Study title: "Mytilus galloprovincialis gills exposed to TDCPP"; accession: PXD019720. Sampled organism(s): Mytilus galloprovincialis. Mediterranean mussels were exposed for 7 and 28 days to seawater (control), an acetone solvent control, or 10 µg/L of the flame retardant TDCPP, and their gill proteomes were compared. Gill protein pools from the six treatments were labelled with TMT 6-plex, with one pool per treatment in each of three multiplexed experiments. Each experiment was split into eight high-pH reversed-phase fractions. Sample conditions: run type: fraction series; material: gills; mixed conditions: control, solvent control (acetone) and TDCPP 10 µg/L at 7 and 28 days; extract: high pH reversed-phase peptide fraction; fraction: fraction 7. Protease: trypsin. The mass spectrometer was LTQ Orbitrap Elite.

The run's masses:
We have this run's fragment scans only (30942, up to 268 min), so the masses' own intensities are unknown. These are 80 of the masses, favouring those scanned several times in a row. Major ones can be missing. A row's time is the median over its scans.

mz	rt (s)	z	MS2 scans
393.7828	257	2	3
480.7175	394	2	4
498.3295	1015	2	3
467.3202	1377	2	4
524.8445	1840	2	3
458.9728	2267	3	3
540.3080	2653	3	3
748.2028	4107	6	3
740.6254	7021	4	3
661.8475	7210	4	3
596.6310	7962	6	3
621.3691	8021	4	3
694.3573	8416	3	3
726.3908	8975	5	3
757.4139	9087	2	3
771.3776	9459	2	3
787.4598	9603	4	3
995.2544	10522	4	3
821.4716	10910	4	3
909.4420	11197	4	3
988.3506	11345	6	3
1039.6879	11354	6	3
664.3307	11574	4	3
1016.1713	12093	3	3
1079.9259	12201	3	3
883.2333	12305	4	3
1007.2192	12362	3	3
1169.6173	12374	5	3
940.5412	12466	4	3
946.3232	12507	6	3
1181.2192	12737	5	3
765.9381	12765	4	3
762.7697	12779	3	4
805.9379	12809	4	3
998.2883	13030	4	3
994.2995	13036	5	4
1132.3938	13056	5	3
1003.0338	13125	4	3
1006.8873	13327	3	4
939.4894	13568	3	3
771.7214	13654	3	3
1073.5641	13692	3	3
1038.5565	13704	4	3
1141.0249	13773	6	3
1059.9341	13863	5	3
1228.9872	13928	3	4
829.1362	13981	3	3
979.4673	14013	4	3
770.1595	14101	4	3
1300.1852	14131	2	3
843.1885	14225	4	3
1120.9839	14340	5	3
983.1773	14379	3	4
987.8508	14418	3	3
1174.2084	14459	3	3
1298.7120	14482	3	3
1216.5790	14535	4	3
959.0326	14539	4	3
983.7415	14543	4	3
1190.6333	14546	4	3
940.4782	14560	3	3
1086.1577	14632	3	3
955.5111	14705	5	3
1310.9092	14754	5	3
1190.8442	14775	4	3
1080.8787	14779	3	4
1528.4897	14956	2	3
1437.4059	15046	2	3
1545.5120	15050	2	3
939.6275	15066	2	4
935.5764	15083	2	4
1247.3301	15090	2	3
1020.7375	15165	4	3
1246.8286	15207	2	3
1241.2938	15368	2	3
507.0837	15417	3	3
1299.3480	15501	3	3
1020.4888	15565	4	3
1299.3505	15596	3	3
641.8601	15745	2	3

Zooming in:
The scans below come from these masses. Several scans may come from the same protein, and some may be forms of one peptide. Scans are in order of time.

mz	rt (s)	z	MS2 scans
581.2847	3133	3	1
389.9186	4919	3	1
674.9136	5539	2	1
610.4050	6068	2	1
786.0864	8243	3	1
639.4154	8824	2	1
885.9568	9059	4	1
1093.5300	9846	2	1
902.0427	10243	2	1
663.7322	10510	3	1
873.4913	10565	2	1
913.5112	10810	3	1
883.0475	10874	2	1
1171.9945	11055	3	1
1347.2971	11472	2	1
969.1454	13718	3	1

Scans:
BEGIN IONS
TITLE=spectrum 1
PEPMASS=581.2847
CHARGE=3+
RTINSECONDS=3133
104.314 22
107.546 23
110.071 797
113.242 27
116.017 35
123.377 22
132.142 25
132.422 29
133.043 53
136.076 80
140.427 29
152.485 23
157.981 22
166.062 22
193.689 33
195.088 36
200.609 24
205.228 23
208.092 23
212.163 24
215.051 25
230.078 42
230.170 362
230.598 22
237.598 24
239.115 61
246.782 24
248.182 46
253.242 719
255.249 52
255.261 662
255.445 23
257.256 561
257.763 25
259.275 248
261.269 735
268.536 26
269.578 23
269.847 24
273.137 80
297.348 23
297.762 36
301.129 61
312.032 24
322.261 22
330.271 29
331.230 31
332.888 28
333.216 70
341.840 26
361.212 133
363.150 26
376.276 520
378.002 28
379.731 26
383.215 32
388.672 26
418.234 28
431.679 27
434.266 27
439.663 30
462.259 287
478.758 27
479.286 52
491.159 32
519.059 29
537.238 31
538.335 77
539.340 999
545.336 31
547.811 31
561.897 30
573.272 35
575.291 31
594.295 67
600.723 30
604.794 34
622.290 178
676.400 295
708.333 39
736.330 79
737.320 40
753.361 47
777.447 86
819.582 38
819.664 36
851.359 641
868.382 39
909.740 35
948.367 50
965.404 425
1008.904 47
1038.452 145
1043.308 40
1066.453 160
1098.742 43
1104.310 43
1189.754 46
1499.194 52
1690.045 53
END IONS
Matched peaks: 110.071 immonium H | 133.043 immonium C(cam) | 136.076 immonium Y | 230.078 internal ND | 230.170 intact tag | 239.115 internal TH | 273.137 internal HY-CO | 301.129 internal HY | 333.216 a1+ | 361.212 b1+ | 376.276 y1+ | 434.266 a2+ | 462.259 b2+ | 491.159 internal TC[Carbamidomethyl]ND | 539.340 y2+ | 594.295 a3+ | 622.290 b3+ | 676.400 y3+ | 736.330 b4+ | 777.447 y4+ | 851.359 b5+ | 965.404 b6+ | 1038.452 a7+ | 1066.453 b7+
Possible sequences:
* [TMT6plex]-MTC[Carbamidomethyl]NDNTHYK[TMT6plex] (firm)

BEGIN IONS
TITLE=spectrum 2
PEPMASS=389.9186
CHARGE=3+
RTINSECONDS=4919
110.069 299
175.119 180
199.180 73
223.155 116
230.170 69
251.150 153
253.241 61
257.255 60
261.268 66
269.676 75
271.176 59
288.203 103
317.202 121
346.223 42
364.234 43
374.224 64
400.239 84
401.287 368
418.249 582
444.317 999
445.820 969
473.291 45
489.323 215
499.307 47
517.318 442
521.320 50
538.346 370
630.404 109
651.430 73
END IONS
Matched peaks: 175.119 y1+ | 223.155 internal IH-CO | 230.170 intact tag | 251.150 internal IH | 269.676 y4++ | 271.176 y2-NH3+ | 288.203 y2+ | 317.202 b1+ | 364.234 internal IHL | 400.239 b2-H2O+ | 401.287 y3+ | 418.249 b2+ | 489.323 a3+ | 499.307 b3-H2O+ | 517.318 b3+ | 521.320 y4-NH3+ | 538.346 y4+ | 630.404 b4+ | 651.430 y5+
Possible sequences:
* [TMT6plex]-STVIHLIR (firm)

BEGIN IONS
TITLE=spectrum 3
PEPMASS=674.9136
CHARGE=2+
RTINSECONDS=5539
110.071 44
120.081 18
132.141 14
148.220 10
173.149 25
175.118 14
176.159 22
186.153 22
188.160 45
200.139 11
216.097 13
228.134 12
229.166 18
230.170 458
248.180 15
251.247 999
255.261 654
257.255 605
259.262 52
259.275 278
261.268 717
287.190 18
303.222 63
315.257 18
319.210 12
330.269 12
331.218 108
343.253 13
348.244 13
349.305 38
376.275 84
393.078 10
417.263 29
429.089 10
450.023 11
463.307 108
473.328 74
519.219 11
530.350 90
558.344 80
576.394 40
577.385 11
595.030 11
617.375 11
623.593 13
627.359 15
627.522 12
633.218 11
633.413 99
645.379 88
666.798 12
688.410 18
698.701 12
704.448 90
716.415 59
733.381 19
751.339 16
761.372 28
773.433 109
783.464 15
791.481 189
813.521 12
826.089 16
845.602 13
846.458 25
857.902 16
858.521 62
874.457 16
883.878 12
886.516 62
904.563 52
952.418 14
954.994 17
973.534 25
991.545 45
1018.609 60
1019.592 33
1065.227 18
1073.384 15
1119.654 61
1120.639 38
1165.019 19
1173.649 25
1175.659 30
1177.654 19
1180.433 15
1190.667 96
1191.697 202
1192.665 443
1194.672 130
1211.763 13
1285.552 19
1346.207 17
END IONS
Matched peaks: 230.170 intact tag | 303.222 a1+ | 331.218 b1+ | 376.275 y1+ | 417.263 a2+ | 463.307 y2+ | 530.350 a3+ | 558.344 b3+ | 576.394 y3+ | 627.359 b4-H2O+ | 633.413 y4+ | 645.379 b4+ | 704.448 y5+ | 716.415 b5+ | 773.433 b6+ | 791.481 y6+ | 858.521 a7+ | 886.516 b7+ | 904.563 y7+ | 1018.609 y8+
Possible sequences:
* [TMT6plex]-TNLSAGLSK[TMT6plex] (firm)

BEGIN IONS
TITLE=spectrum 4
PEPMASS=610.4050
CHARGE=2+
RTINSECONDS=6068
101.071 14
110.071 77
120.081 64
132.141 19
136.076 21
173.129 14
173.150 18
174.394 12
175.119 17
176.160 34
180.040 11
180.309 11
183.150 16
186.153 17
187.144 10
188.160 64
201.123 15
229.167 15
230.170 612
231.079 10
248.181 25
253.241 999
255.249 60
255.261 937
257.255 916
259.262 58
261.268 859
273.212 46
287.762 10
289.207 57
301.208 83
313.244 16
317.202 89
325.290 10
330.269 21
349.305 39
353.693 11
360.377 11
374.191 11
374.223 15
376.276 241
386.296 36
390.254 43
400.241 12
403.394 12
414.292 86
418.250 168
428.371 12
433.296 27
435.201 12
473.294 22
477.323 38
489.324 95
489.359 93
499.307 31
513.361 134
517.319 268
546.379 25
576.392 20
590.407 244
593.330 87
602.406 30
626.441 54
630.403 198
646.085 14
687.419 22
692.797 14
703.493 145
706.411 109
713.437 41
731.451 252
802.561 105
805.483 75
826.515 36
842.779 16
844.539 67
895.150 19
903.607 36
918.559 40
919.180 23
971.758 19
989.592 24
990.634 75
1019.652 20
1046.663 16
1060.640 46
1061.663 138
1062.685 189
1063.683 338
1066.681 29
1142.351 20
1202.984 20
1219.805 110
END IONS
Matched peaks: 230.170 intact tag | 289.207 a1+ | 317.202 b1+ | 376.276 y1+ | 390.254 a2+ | 400.241 b2-H2O+ | 418.250 b2+ | 489.324 a3+ | 489.359 y2+ | 499.307 b3-H2O+ | 517.319 b3+ | 590.407 y3+ | 602.406 a4+ | 630.403 b4+ | 703.493 y4+ | 713.437 b5-H2O+ | 731.451 b5+ | 802.561 y5+ | 844.539 b6+ | 903.607 y6+ | 1219.805 prec+
Possible sequences:
* [TMT6plex]-STVITIK[TMT6plex] (good)
Probable co-eluting peptide: [TMT6plex]-AIVIC[Carbamidomethyl]GK[TMT6plex] (2+), giving 414.292 b2+ | 433.296 y2+ | 513.361 b3+ | 593.330 y3+ | 626.441 b4+ | 706.411 y4+ | 805.483 y5+ | 918.559 y6+

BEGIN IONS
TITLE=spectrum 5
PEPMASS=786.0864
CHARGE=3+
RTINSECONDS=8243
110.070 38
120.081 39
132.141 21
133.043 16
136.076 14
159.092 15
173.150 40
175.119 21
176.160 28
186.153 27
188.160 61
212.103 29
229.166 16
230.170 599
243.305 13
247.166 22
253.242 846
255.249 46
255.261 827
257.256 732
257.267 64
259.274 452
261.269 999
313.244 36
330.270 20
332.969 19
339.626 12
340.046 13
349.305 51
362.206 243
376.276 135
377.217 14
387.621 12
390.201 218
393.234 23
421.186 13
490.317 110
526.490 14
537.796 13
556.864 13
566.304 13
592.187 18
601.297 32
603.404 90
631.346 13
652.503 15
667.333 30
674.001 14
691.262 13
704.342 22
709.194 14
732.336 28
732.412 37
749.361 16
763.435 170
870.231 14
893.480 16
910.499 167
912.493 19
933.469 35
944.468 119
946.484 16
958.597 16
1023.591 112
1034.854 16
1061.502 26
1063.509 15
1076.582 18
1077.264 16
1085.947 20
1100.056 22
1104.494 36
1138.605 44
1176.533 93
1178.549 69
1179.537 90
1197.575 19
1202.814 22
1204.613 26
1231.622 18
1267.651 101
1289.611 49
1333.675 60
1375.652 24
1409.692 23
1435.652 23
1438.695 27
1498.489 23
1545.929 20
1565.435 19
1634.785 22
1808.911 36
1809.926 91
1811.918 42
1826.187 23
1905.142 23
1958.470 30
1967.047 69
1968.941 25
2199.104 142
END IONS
Matched peaks: 120.081 immonium F | 133.043 immonium C(cam) | 230.170 intact tag | 362.206 a1+ | 376.276 y1+ | 390.201 b1+ | 490.317 y2+ | 601.297 b3+ | 603.404 y3+ | 667.333 b7++ | 704.342 a4+ | 732.336 b4+ | 763.435 y4+ | 893.480 y5-NH3+ | 910.499 y5+ | 1023.591 y6+ | 1138.605 y7+ | 1267.651 y8+ | 1333.675 b7+ | 1967.047 y12+
Possible sequences:
* [TMT6plex]-C[Carbamidomethyl]PNMK[TMT6plex]EDIFC[Carbamidomethyl]LNK[TMT6plex] (firm)

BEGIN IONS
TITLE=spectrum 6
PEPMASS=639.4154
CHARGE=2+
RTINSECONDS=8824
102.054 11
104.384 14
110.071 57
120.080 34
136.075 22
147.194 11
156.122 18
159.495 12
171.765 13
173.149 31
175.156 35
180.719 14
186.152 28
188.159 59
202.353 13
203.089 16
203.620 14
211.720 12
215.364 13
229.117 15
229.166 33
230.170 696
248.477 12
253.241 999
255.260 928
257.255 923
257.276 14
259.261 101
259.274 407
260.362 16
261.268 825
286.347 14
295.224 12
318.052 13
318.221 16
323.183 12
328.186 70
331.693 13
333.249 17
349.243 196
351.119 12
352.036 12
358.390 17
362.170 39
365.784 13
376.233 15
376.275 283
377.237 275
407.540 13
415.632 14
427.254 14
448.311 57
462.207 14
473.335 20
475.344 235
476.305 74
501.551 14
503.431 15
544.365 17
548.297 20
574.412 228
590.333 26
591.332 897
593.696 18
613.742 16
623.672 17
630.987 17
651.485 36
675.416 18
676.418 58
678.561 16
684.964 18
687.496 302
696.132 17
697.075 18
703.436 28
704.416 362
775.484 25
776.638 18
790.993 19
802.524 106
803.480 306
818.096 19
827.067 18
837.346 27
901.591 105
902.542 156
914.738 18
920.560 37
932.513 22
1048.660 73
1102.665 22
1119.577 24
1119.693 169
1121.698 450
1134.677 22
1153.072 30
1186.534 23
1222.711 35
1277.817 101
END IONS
Matched peaks: 120.080 immonium F | 230.170 intact tag | 328.186 internal VDI | 349.243 a1+ | 376.275 y1+ | 377.237 b1+ | 427.254 internal VDIV | 448.311 a2+ | 475.344 y2+ | 476.305 b2+ | 574.412 y3+ | 591.332 b3+ | 676.418 a4+ | 687.496 y4+ | 704.416 b4+ | 802.524 y5+ | 803.480 b5+ | 901.591 y6+ | 1277.817 prec+
Possible sequences:
* [TMT6plex]-FVDIVVK[TMT6plex] (firm)

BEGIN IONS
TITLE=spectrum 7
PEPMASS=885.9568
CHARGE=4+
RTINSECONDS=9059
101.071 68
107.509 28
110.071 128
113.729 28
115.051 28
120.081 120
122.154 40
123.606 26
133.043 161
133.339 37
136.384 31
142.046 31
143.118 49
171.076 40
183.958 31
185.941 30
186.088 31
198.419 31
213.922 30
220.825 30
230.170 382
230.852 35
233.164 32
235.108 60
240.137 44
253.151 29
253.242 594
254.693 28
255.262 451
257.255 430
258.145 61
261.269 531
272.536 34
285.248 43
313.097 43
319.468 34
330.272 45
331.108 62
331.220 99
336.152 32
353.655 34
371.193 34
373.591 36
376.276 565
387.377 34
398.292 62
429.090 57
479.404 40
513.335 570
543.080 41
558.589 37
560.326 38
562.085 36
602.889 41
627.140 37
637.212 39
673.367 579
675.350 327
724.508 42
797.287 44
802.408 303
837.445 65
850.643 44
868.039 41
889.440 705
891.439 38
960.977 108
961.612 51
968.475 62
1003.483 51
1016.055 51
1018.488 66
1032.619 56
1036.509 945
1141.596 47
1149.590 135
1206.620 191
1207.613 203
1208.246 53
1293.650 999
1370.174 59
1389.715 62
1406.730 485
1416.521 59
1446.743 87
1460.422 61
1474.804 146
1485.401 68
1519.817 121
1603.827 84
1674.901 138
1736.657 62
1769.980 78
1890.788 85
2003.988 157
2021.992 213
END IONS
Matched peaks: 101.071 immonium Q | 110.071 immonium H | 120.081 immonium F | 133.043 immonium C(cam) | 186.088 internal NA | 230.170 intact tag | 235.108 internal FS | 240.137 internal LSG-H2O | 258.145 internal LSG | 331.220 b1+ | 376.276 y1+ | 513.335 y2+ | 560.326 b3+ | 673.367 y3+ | 675.350 b4+ | 802.408 y4+ | 837.445 b11++ | 889.440 y5+ | 960.977 b13++ | 1018.488 y6-H2O+ | 1032.619 b5+ | 1036.509 y6+ | 1149.590 y7+ | 1206.620 y8+ | 1207.613 y8+ 13C | 1293.650 y9+ | 1389.715 y10-NH3+ | 1406.730 y10+ | 1474.804 b9+ | 1519.817 y11+ | 1603.827 y12-NH3+ | 2003.988 b14-H2O+ | 2021.992 b14+
Possible sequences:
* [TMT6plex]-TTQDK[TMT6plex]QNAEQAC[Carbamidomethyl]STILSGIFSEC[Carbamidomethyl]HK[TMT6plex] (firm)

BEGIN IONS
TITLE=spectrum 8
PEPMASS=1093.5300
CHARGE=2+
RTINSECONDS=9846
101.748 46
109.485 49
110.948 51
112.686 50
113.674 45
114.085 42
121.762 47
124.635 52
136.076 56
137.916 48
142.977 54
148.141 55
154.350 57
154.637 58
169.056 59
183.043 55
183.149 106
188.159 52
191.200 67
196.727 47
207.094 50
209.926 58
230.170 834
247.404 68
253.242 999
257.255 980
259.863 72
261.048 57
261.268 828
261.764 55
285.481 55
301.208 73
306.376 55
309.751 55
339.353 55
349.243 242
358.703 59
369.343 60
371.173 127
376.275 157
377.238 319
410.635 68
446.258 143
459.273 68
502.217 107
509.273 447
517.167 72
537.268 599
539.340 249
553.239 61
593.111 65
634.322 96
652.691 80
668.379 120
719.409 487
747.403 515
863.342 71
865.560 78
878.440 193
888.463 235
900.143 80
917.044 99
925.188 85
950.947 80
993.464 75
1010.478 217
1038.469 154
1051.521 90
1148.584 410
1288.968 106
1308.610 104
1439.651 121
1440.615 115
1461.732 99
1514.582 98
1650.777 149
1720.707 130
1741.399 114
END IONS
Matched peaks: 136.076 immonium Y | 230.170 intact tag | 349.243 a1+ | 371.173 internal C[Carbamidomethyl]PI | 376.275 y1+ | 377.238 b1+ | 502.217 internal C[Carbamidomethyl]PIM | 509.273 a2+ | 537.268 b2+ | 539.340 y2+ | 634.322 b3+ | 668.379 y3+ | 719.409 a4+ | 747.403 b4+ | 878.440 b5+ | 888.463 y5+ | 1010.478 a6+ | 1038.469 b6+ | 1051.521 y6+ | 1148.584 y7+ | 1308.610 y8+ | 1439.651 y9+
Possible sequences:
* [TMT6plex]-FC[Carbamidomethyl]PIMC[Carbamidomethyl]PYGYEYK[TMT6plex] (firm)

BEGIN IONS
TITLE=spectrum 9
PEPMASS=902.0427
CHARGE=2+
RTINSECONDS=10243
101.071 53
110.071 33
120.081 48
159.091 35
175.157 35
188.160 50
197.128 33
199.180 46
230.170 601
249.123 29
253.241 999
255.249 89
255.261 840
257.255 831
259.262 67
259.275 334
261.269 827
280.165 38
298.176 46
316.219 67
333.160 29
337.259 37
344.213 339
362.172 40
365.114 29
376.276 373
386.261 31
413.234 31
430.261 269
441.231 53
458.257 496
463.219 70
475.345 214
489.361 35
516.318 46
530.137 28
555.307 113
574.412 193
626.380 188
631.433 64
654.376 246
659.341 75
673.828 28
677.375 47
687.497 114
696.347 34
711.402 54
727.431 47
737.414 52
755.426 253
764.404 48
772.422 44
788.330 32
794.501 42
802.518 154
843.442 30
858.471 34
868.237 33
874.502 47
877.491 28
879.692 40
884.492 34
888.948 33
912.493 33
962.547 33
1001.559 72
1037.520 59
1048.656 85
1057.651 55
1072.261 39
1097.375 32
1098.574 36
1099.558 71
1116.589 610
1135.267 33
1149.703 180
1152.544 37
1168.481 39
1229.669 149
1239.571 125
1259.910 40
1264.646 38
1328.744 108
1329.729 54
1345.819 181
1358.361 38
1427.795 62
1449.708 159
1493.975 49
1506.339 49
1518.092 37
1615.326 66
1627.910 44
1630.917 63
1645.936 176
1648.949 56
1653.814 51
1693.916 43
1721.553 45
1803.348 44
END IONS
Against scan 6, the neutral mass is about 525.25 Da heavier. Recurring here: scan 6's y1+, y2+, y3+, y4+ and y5+. Shifted by that mass: scan 6's b2+ to 1001.559 (b7+ here), b3+ to 1116.589 (b8+ here), b4+ to 1229.669 (b9+ here), b5+ to 1328.744 (b10+ here).
Matched peaks: 120.081 immonium F | 230.170 intact tag | 280.165 internal PVT-H2O | 298.176 internal PVT | 316.219 a1+ | 344.213 b1+ | 362.172 internal FVD | 376.276 y1+ | 430.261 a2+ | 441.231 b2-NH3+ | 458.257 b2+ | 463.219 internal TFVD | 475.345 y2+ | 516.318 y7-NH3++ | 555.307 b3+ | 574.412 y3+ | 626.380 a4+ | 654.376 b4+ | 659.341 internal PVTFVD | 687.497 y4+ | 727.431 a5+ | 737.414 b5-H2O+ | 755.426 b5+ | 802.518 y5+ | 884.492 b6-H2O+ | 1001.559 b7+ | 1048.656 y7+ | 1098.574 b8-H2O+ | 1099.558 b8-NH3+ | 1116.589 b8+ | 1149.703 y8+ | 1229.669 b9+ | 1328.744 b10+ | 1345.819 y10+ | 1427.795 b11+
Possible sequences:
* [TMT6plex]-NNPVTFVDIVVK[TMT6plex] (firm)

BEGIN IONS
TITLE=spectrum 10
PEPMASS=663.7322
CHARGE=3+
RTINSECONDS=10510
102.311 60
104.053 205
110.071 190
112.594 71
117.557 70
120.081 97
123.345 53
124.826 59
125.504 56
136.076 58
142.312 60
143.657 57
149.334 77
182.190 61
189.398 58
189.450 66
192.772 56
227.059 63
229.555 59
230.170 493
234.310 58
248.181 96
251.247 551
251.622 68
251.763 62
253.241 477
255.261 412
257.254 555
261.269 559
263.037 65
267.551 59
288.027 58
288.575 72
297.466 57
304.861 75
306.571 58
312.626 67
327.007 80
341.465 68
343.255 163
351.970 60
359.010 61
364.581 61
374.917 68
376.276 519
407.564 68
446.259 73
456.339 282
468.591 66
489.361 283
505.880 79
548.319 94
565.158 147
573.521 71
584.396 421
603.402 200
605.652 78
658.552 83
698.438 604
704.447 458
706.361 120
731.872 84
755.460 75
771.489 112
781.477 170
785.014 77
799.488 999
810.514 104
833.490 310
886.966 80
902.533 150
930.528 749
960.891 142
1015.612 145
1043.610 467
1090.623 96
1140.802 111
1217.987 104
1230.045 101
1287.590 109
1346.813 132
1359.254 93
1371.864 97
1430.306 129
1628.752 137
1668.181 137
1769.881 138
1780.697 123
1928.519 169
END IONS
Matched peaks: 104.053 immonium M | 230.170 intact tag | 343.255 b1+ | 376.276 y1+ | 456.339 b2+ | 489.361 y2+ | 584.396 b3+ | 603.402 y3+ | 698.438 b4+ | 704.447 y4+ | 771.489 a5+ | 781.477 b5-H2O+ | 799.488 b5+ | 833.490 y5+ | 902.533 a6+ | 930.528 b6+ | 1015.612 a7+ | 1043.610 b7+
Possible sequences:
* [TMT6plex]-LLQNTMLIETNLK[TMT6plex] (firm)

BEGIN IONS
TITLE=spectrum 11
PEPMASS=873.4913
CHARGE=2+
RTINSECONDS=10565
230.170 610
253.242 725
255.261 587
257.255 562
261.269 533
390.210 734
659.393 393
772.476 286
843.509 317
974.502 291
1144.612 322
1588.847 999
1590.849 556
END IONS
Matched peaks: 230.170 intact tag | 390.210 y4+ | 659.393 b5+ | 772.476 b6+ | 843.509 b7+ | 974.502 y9+ | 1144.612 y11+
Possible sequences:
* [TMT6plex]-ATSLGIAVLWDGGTR (good)

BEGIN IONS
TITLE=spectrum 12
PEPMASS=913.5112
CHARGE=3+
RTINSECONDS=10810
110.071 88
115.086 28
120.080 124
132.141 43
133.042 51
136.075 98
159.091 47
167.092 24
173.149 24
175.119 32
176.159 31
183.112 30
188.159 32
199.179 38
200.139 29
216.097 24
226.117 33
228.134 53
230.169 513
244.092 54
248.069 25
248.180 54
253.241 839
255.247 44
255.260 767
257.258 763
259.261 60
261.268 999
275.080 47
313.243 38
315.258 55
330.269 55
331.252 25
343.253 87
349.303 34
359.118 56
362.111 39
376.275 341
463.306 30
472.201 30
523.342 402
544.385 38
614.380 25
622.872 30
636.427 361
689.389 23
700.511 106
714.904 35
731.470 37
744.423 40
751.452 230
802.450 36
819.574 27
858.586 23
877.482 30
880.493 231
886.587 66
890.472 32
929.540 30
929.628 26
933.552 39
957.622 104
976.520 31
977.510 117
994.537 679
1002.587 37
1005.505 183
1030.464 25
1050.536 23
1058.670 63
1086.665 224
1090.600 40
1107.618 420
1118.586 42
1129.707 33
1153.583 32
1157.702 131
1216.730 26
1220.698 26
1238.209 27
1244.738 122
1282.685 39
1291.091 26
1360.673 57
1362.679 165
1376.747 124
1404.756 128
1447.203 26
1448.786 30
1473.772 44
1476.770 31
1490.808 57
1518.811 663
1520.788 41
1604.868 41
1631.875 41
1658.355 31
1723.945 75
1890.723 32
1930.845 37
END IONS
Matched peaks: 120.080 immonium F | 133.042 immonium C(cam) | 159.091 immonium W | 200.139 internal NI-CO | 216.097 internal NE-CO | 228.134 internal NI | 230.169 intact tag | 244.092 internal NE | 248.069 internal SC[Carbamidomethyl] | 275.080 internal C[Carbamidomethyl]N | 315.258 a1+ | 343.253 b1+ | 359.118 internal NED | 362.111 internal SC[Carbamidomethyl]N | 376.275 y1+ | 472.201 internal INED | 523.342 y2+ | 622.872 b7++ | 636.427 y3+ | 700.511 b2+ | 744.423 internal K[TMT6plex]WAE | 751.452 y4+ | 858.586 a3+ | 880.493 y5+ | 886.587 b3+ | 929.628 a4+ | 957.622 b4+ | 976.520 y6-H2O+ | 977.510 y6-NH3+ | 994.537 y6+ | 1058.670 a5+ | 1086.665 b5+ | 1090.600 y7-NH3+ | 1107.618 y7+ | 1129.707 a6+ | 1157.702 b6+ | 1220.698 y8+ | 1244.738 b7+ | 1404.756 b8+ | 1476.770 y10-H2O+ | 1490.808 a9+ | 1518.811 b9+ | 1631.875 b10+
Possible sequences:
* [TMT6plex]-LK[TMT6plex]WAEASC[Carbamidomethyl]NIINEDLFK[TMT6plex] (firm)

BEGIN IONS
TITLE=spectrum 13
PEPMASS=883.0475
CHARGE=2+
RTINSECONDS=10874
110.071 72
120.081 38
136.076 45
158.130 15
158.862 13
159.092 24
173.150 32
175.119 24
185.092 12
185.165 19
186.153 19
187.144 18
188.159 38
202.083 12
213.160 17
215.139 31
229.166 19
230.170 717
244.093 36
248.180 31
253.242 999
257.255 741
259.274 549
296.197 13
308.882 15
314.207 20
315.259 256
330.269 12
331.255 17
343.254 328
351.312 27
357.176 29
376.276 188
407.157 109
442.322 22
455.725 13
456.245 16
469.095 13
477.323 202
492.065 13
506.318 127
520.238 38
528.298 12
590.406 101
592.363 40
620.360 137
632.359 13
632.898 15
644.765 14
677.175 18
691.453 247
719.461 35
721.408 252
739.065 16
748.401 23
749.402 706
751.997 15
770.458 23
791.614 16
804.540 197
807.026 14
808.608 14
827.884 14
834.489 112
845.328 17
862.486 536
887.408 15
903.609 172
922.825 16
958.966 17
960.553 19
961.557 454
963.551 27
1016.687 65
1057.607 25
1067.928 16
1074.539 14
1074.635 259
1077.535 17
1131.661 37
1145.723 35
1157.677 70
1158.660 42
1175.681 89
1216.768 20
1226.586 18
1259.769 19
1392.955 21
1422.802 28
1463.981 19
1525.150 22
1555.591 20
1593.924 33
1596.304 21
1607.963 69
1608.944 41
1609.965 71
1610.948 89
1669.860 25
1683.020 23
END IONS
Matched peaks: 136.076 immonium Y | 185.165 internal IV-CO | 187.144 internal IT-CO | 213.160 internal IV | 215.139 internal IT | 230.170 intact tag | 244.093 internal NE | 296.197 internal VIT-H2O | 314.207 internal VIT | 315.259 a1+ | 343.254 b1+ | 357.176 internal NEI | 376.276 y1+ | 407.157 internal YNE | 456.245 internal NEIV | 477.323 y2+ | 506.318 b2+ | 520.238 internal YNEI | 590.406 y3+ | 592.363 a3+ | 620.360 b3+ | 691.453 y4+ | 721.408 a4+ | 749.402 b4+ | 804.540 y5+ | 834.489 a5+ | 862.486 b5+ | 903.609 y6+ | 961.557 b6+ | 1016.687 y7+ | 1057.607 b7-NH3+ | 1074.635 b7+ | 1145.723 y8+ | 1157.677 b8-H2O+ | 1158.660 b8-NH3+ | 1175.681 b8+ | 1259.769 y9+
Possible sequences:
* [TMT6plex]-LYNEIVITITK[TMT6plex] (firm)

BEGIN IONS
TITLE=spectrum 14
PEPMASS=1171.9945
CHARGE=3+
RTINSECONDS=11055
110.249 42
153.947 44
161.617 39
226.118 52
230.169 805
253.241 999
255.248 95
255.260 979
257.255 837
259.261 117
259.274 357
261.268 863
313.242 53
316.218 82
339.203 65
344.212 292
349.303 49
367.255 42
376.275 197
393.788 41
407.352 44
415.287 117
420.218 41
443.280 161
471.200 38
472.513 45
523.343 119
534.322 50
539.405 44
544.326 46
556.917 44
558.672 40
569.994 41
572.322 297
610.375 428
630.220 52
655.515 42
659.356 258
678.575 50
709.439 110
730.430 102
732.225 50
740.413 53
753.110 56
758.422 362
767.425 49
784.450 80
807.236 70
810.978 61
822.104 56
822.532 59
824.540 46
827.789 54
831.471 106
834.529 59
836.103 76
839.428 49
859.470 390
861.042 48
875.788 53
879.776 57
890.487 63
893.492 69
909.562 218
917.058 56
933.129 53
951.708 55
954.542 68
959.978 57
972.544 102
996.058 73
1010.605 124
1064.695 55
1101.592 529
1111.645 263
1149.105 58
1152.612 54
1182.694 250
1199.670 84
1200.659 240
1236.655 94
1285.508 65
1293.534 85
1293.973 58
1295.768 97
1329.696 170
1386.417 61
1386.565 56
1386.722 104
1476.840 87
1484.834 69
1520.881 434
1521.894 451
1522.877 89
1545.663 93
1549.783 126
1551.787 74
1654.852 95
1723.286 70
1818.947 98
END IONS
Matched peaks: 230.169 intact tag | 316.218 a1+ | 339.203 internal PQL | 344.212 b1+ | 376.275 y1+ | 415.287 a2+ | 443.280 b2+ | 523.343 y2+ | 544.326 a3+ | 572.322 b3+ | 610.375 y3+ | 659.356 b4+ | 709.439 y4+ | 730.430 a5+ | 740.413 b5-H2O+ | 758.422 b5+ | 822.532 y5+ | 831.471 a6+ | 859.470 b6+ | 909.562 y6+ | 954.542 b7-H2O+ | 972.544 b7+ | 1010.605 y7+ | 1101.592 b8+ | 1111.645 y8+ | 1182.694 y9+ | 1200.659 b9+ | 1295.768 y10+ | 1329.696 b10+ | 1386.722 b11+ | 1520.881 y12+ | 1521.894 y12+ 13C | 1549.783 b12+
Possible sequences:
* [TMT6plex]-NVESVTLEVEGYSK[TMT6plex]PQLATTSLVSFK[TMT6plex] (firm)

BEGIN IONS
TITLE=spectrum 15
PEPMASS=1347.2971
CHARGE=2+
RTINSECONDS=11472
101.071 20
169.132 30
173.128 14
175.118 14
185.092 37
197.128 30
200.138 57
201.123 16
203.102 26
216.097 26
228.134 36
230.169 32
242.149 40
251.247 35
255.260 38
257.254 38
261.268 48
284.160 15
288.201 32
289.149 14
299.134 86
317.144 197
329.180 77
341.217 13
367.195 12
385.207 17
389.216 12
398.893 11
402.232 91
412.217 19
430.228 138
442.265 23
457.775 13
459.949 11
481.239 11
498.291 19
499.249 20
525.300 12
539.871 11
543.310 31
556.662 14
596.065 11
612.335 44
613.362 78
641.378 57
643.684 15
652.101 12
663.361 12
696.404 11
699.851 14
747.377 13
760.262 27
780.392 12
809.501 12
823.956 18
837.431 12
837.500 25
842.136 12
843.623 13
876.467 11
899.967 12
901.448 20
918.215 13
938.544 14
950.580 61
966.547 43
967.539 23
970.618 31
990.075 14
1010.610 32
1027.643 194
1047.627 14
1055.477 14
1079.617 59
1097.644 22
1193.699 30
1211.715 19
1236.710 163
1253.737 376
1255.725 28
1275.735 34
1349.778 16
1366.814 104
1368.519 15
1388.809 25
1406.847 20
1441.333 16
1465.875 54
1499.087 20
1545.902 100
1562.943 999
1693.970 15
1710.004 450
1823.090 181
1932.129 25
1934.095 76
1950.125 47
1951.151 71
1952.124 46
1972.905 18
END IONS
Matched peaks: 101.071 immonium Q | 169.132 internal PV-CO | 173.128 internal IS-CO | 175.118 y1+ | 185.092 b2-H2O+ | 197.128 internal PV | 200.138 internal NI-CO | 201.123 internal IS | 203.102 b2+ | 216.097 internal TN | 228.134 internal NI | 230.169 intact tag | 242.149 internal IQ | 288.201 y2+ | 289.149 a3+ | 299.134 b3-H2O+ | 317.144 b3+ | 329.180 internal TNI | 341.217 internal NII | 389.216 internal QLF | 402.232 a4+ | 412.217 b4-H2O+ | 430.228 b4+ | 442.265 internal TNII | 525.300 b5-H2O+ | 543.310 b5+ | 612.335 b6-H2O+ | 613.362 y5+ | 641.378 internal PEGK[TMT6plex] | 837.500 internal PEGK[TMT6plex]PV | 966.547 b9-H2O+ | 967.539 b9-NH3+ | 970.618 y6+ | 1010.610 y7-NH3+ | 1027.643 y7+ | 1236.710 y9-NH3+ | 1253.737 y9+ | 1349.778 y10-NH3+ | 1366.814 y10+ | 1465.875 y11+ | 1545.902 y12-NH3+ | 1562.943 y12+ | 1710.004 y13+ | 1823.090 y14+ | 1951.151 y15+
Possible sequences:
* TTNIISIQLFPVIPEGK[TMT6plex]PVELR (firm)

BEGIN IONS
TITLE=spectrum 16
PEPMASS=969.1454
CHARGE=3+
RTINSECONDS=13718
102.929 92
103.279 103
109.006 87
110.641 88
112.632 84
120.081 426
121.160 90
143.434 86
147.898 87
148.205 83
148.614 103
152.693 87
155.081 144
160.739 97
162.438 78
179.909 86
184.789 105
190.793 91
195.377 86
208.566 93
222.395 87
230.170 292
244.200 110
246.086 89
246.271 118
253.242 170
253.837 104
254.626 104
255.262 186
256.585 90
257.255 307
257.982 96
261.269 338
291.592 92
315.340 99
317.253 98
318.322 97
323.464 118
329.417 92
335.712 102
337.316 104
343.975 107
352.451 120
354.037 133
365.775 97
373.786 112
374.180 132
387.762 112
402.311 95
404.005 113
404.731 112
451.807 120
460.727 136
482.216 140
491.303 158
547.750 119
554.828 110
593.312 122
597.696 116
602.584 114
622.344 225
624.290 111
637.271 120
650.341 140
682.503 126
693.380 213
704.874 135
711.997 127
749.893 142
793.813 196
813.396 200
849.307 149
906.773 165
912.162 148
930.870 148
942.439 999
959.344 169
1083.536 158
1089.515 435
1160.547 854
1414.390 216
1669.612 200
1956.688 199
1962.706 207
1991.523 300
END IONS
Matched peaks: 120.081 immonium F | 230.170 intact tag | 491.303 y2+ | 593.312 b3+ | 622.344 y3+ | 650.341 b4+ | 693.380 y4+ | 813.396 b5+ | 942.439 b6+ | 1089.515 b7+ | 1160.547 b8+
Possible sequences:
* [TMT6plex]-TFDGYEFAFPGLC[Carbamidomethyl]TYTLAMDK[TMT6plex] (good)

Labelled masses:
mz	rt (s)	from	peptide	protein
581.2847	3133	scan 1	[TMT6plex]-MTC[Carbamidomethyl]NDNTHYK[TMT6plex]	SCO-spondin (A0A8B6DPQ0)
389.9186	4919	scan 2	[TMT6plex]-STVIHLIR	SCO-spondin (A0A8B6DPQ0)
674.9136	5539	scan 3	[TMT6plex]-TNLSAGLSK[TMT6plex]	VWFA domain-containing protein (A0A8B6HQZ2)
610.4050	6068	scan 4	[TMT6plex]-STVITIK[TMT6plex]	SCO-spondin (A0A8B6DPQ0)
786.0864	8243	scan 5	[TMT6plex]-C[Carbamidomethyl]PNMK[TMT6plex]EDIFC[Carbamidomethyl]LNK[TMT6plex]	SCO-spondin (A0A8B6DPQ0)
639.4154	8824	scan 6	[TMT6plex]-FVDIVVK[TMT6plex]	SCO-spondin (A0A8B6DPQ0)
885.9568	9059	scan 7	[TMT6plex]-TTQDK[TMT6plex]QNAEQAC[Carbamidomethyl]STILSGIFSEC[Carbamidomethyl]HK[TMT6plex]	SCO-spondin (A0A8B6DPQ0)
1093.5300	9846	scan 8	[TMT6plex]-FC[Carbamidomethyl]PIMC[Carbamidomethyl]PYGYEYK[TMT6plex]	SCO-spondin (A0A8B6DPQ0)
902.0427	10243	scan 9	[TMT6plex]-NNPVTFVDIVVK[TMT6plex]	SCO-spondin (A0A8B6DPQ0)
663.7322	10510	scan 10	[TMT6plex]-LLQNTMLIETNLK[TMT6plex]	Lipopolysaccharide-binding protein (A0A8B6BK47)
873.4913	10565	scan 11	[TMT6plex]-ATSLGIAVLWDGGTR	SCO-spondin (A0A8B6DPQ0)
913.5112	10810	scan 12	[TMT6plex]-LK[TMT6plex]WAEASC[Carbamidomethyl]NIINEDLFK[TMT6plex]	SCO-spondin (A0A8B6DPQ0)
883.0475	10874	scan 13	[TMT6plex]-LYNEIVITITK[TMT6plex]	SCO-spondin (A0A8B6DPQ0)
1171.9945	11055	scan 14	[TMT6plex]-NVESVTLEVEGYSK[TMT6plex]PQLATTSLVSFK[TMT6plex]	SCO-spondin (A0A8B6DPQ0)
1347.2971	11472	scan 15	TTNIISIQLFPVIPEGK[TMT6plex]PVELR	SCO-spondin (A0A8B6DPQ0)
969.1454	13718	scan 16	[TMT6plex]-TFDGYEFAFPGLC[Carbamidomethyl]TYTLAMDK[TMT6plex]	SCO-spondin (A0A8B6DPQ0)

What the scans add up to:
- Scans 1, 2, 4, 5, 6, 7, 8, 9, 11, 12, 13, 14, 15 and 16: 14 peptides of SCO-spondin (MGAL_10B040589, A0A8B6DPQ0). These scans cover residues 240-260, 421-445, 649-661, 1019-1028, 1144-1158, 1192-1206, 1281-1297, 1358-1370, 1734-1744, 2368-2393, 2730-2751 and 3695-3706 of its 4032 residues.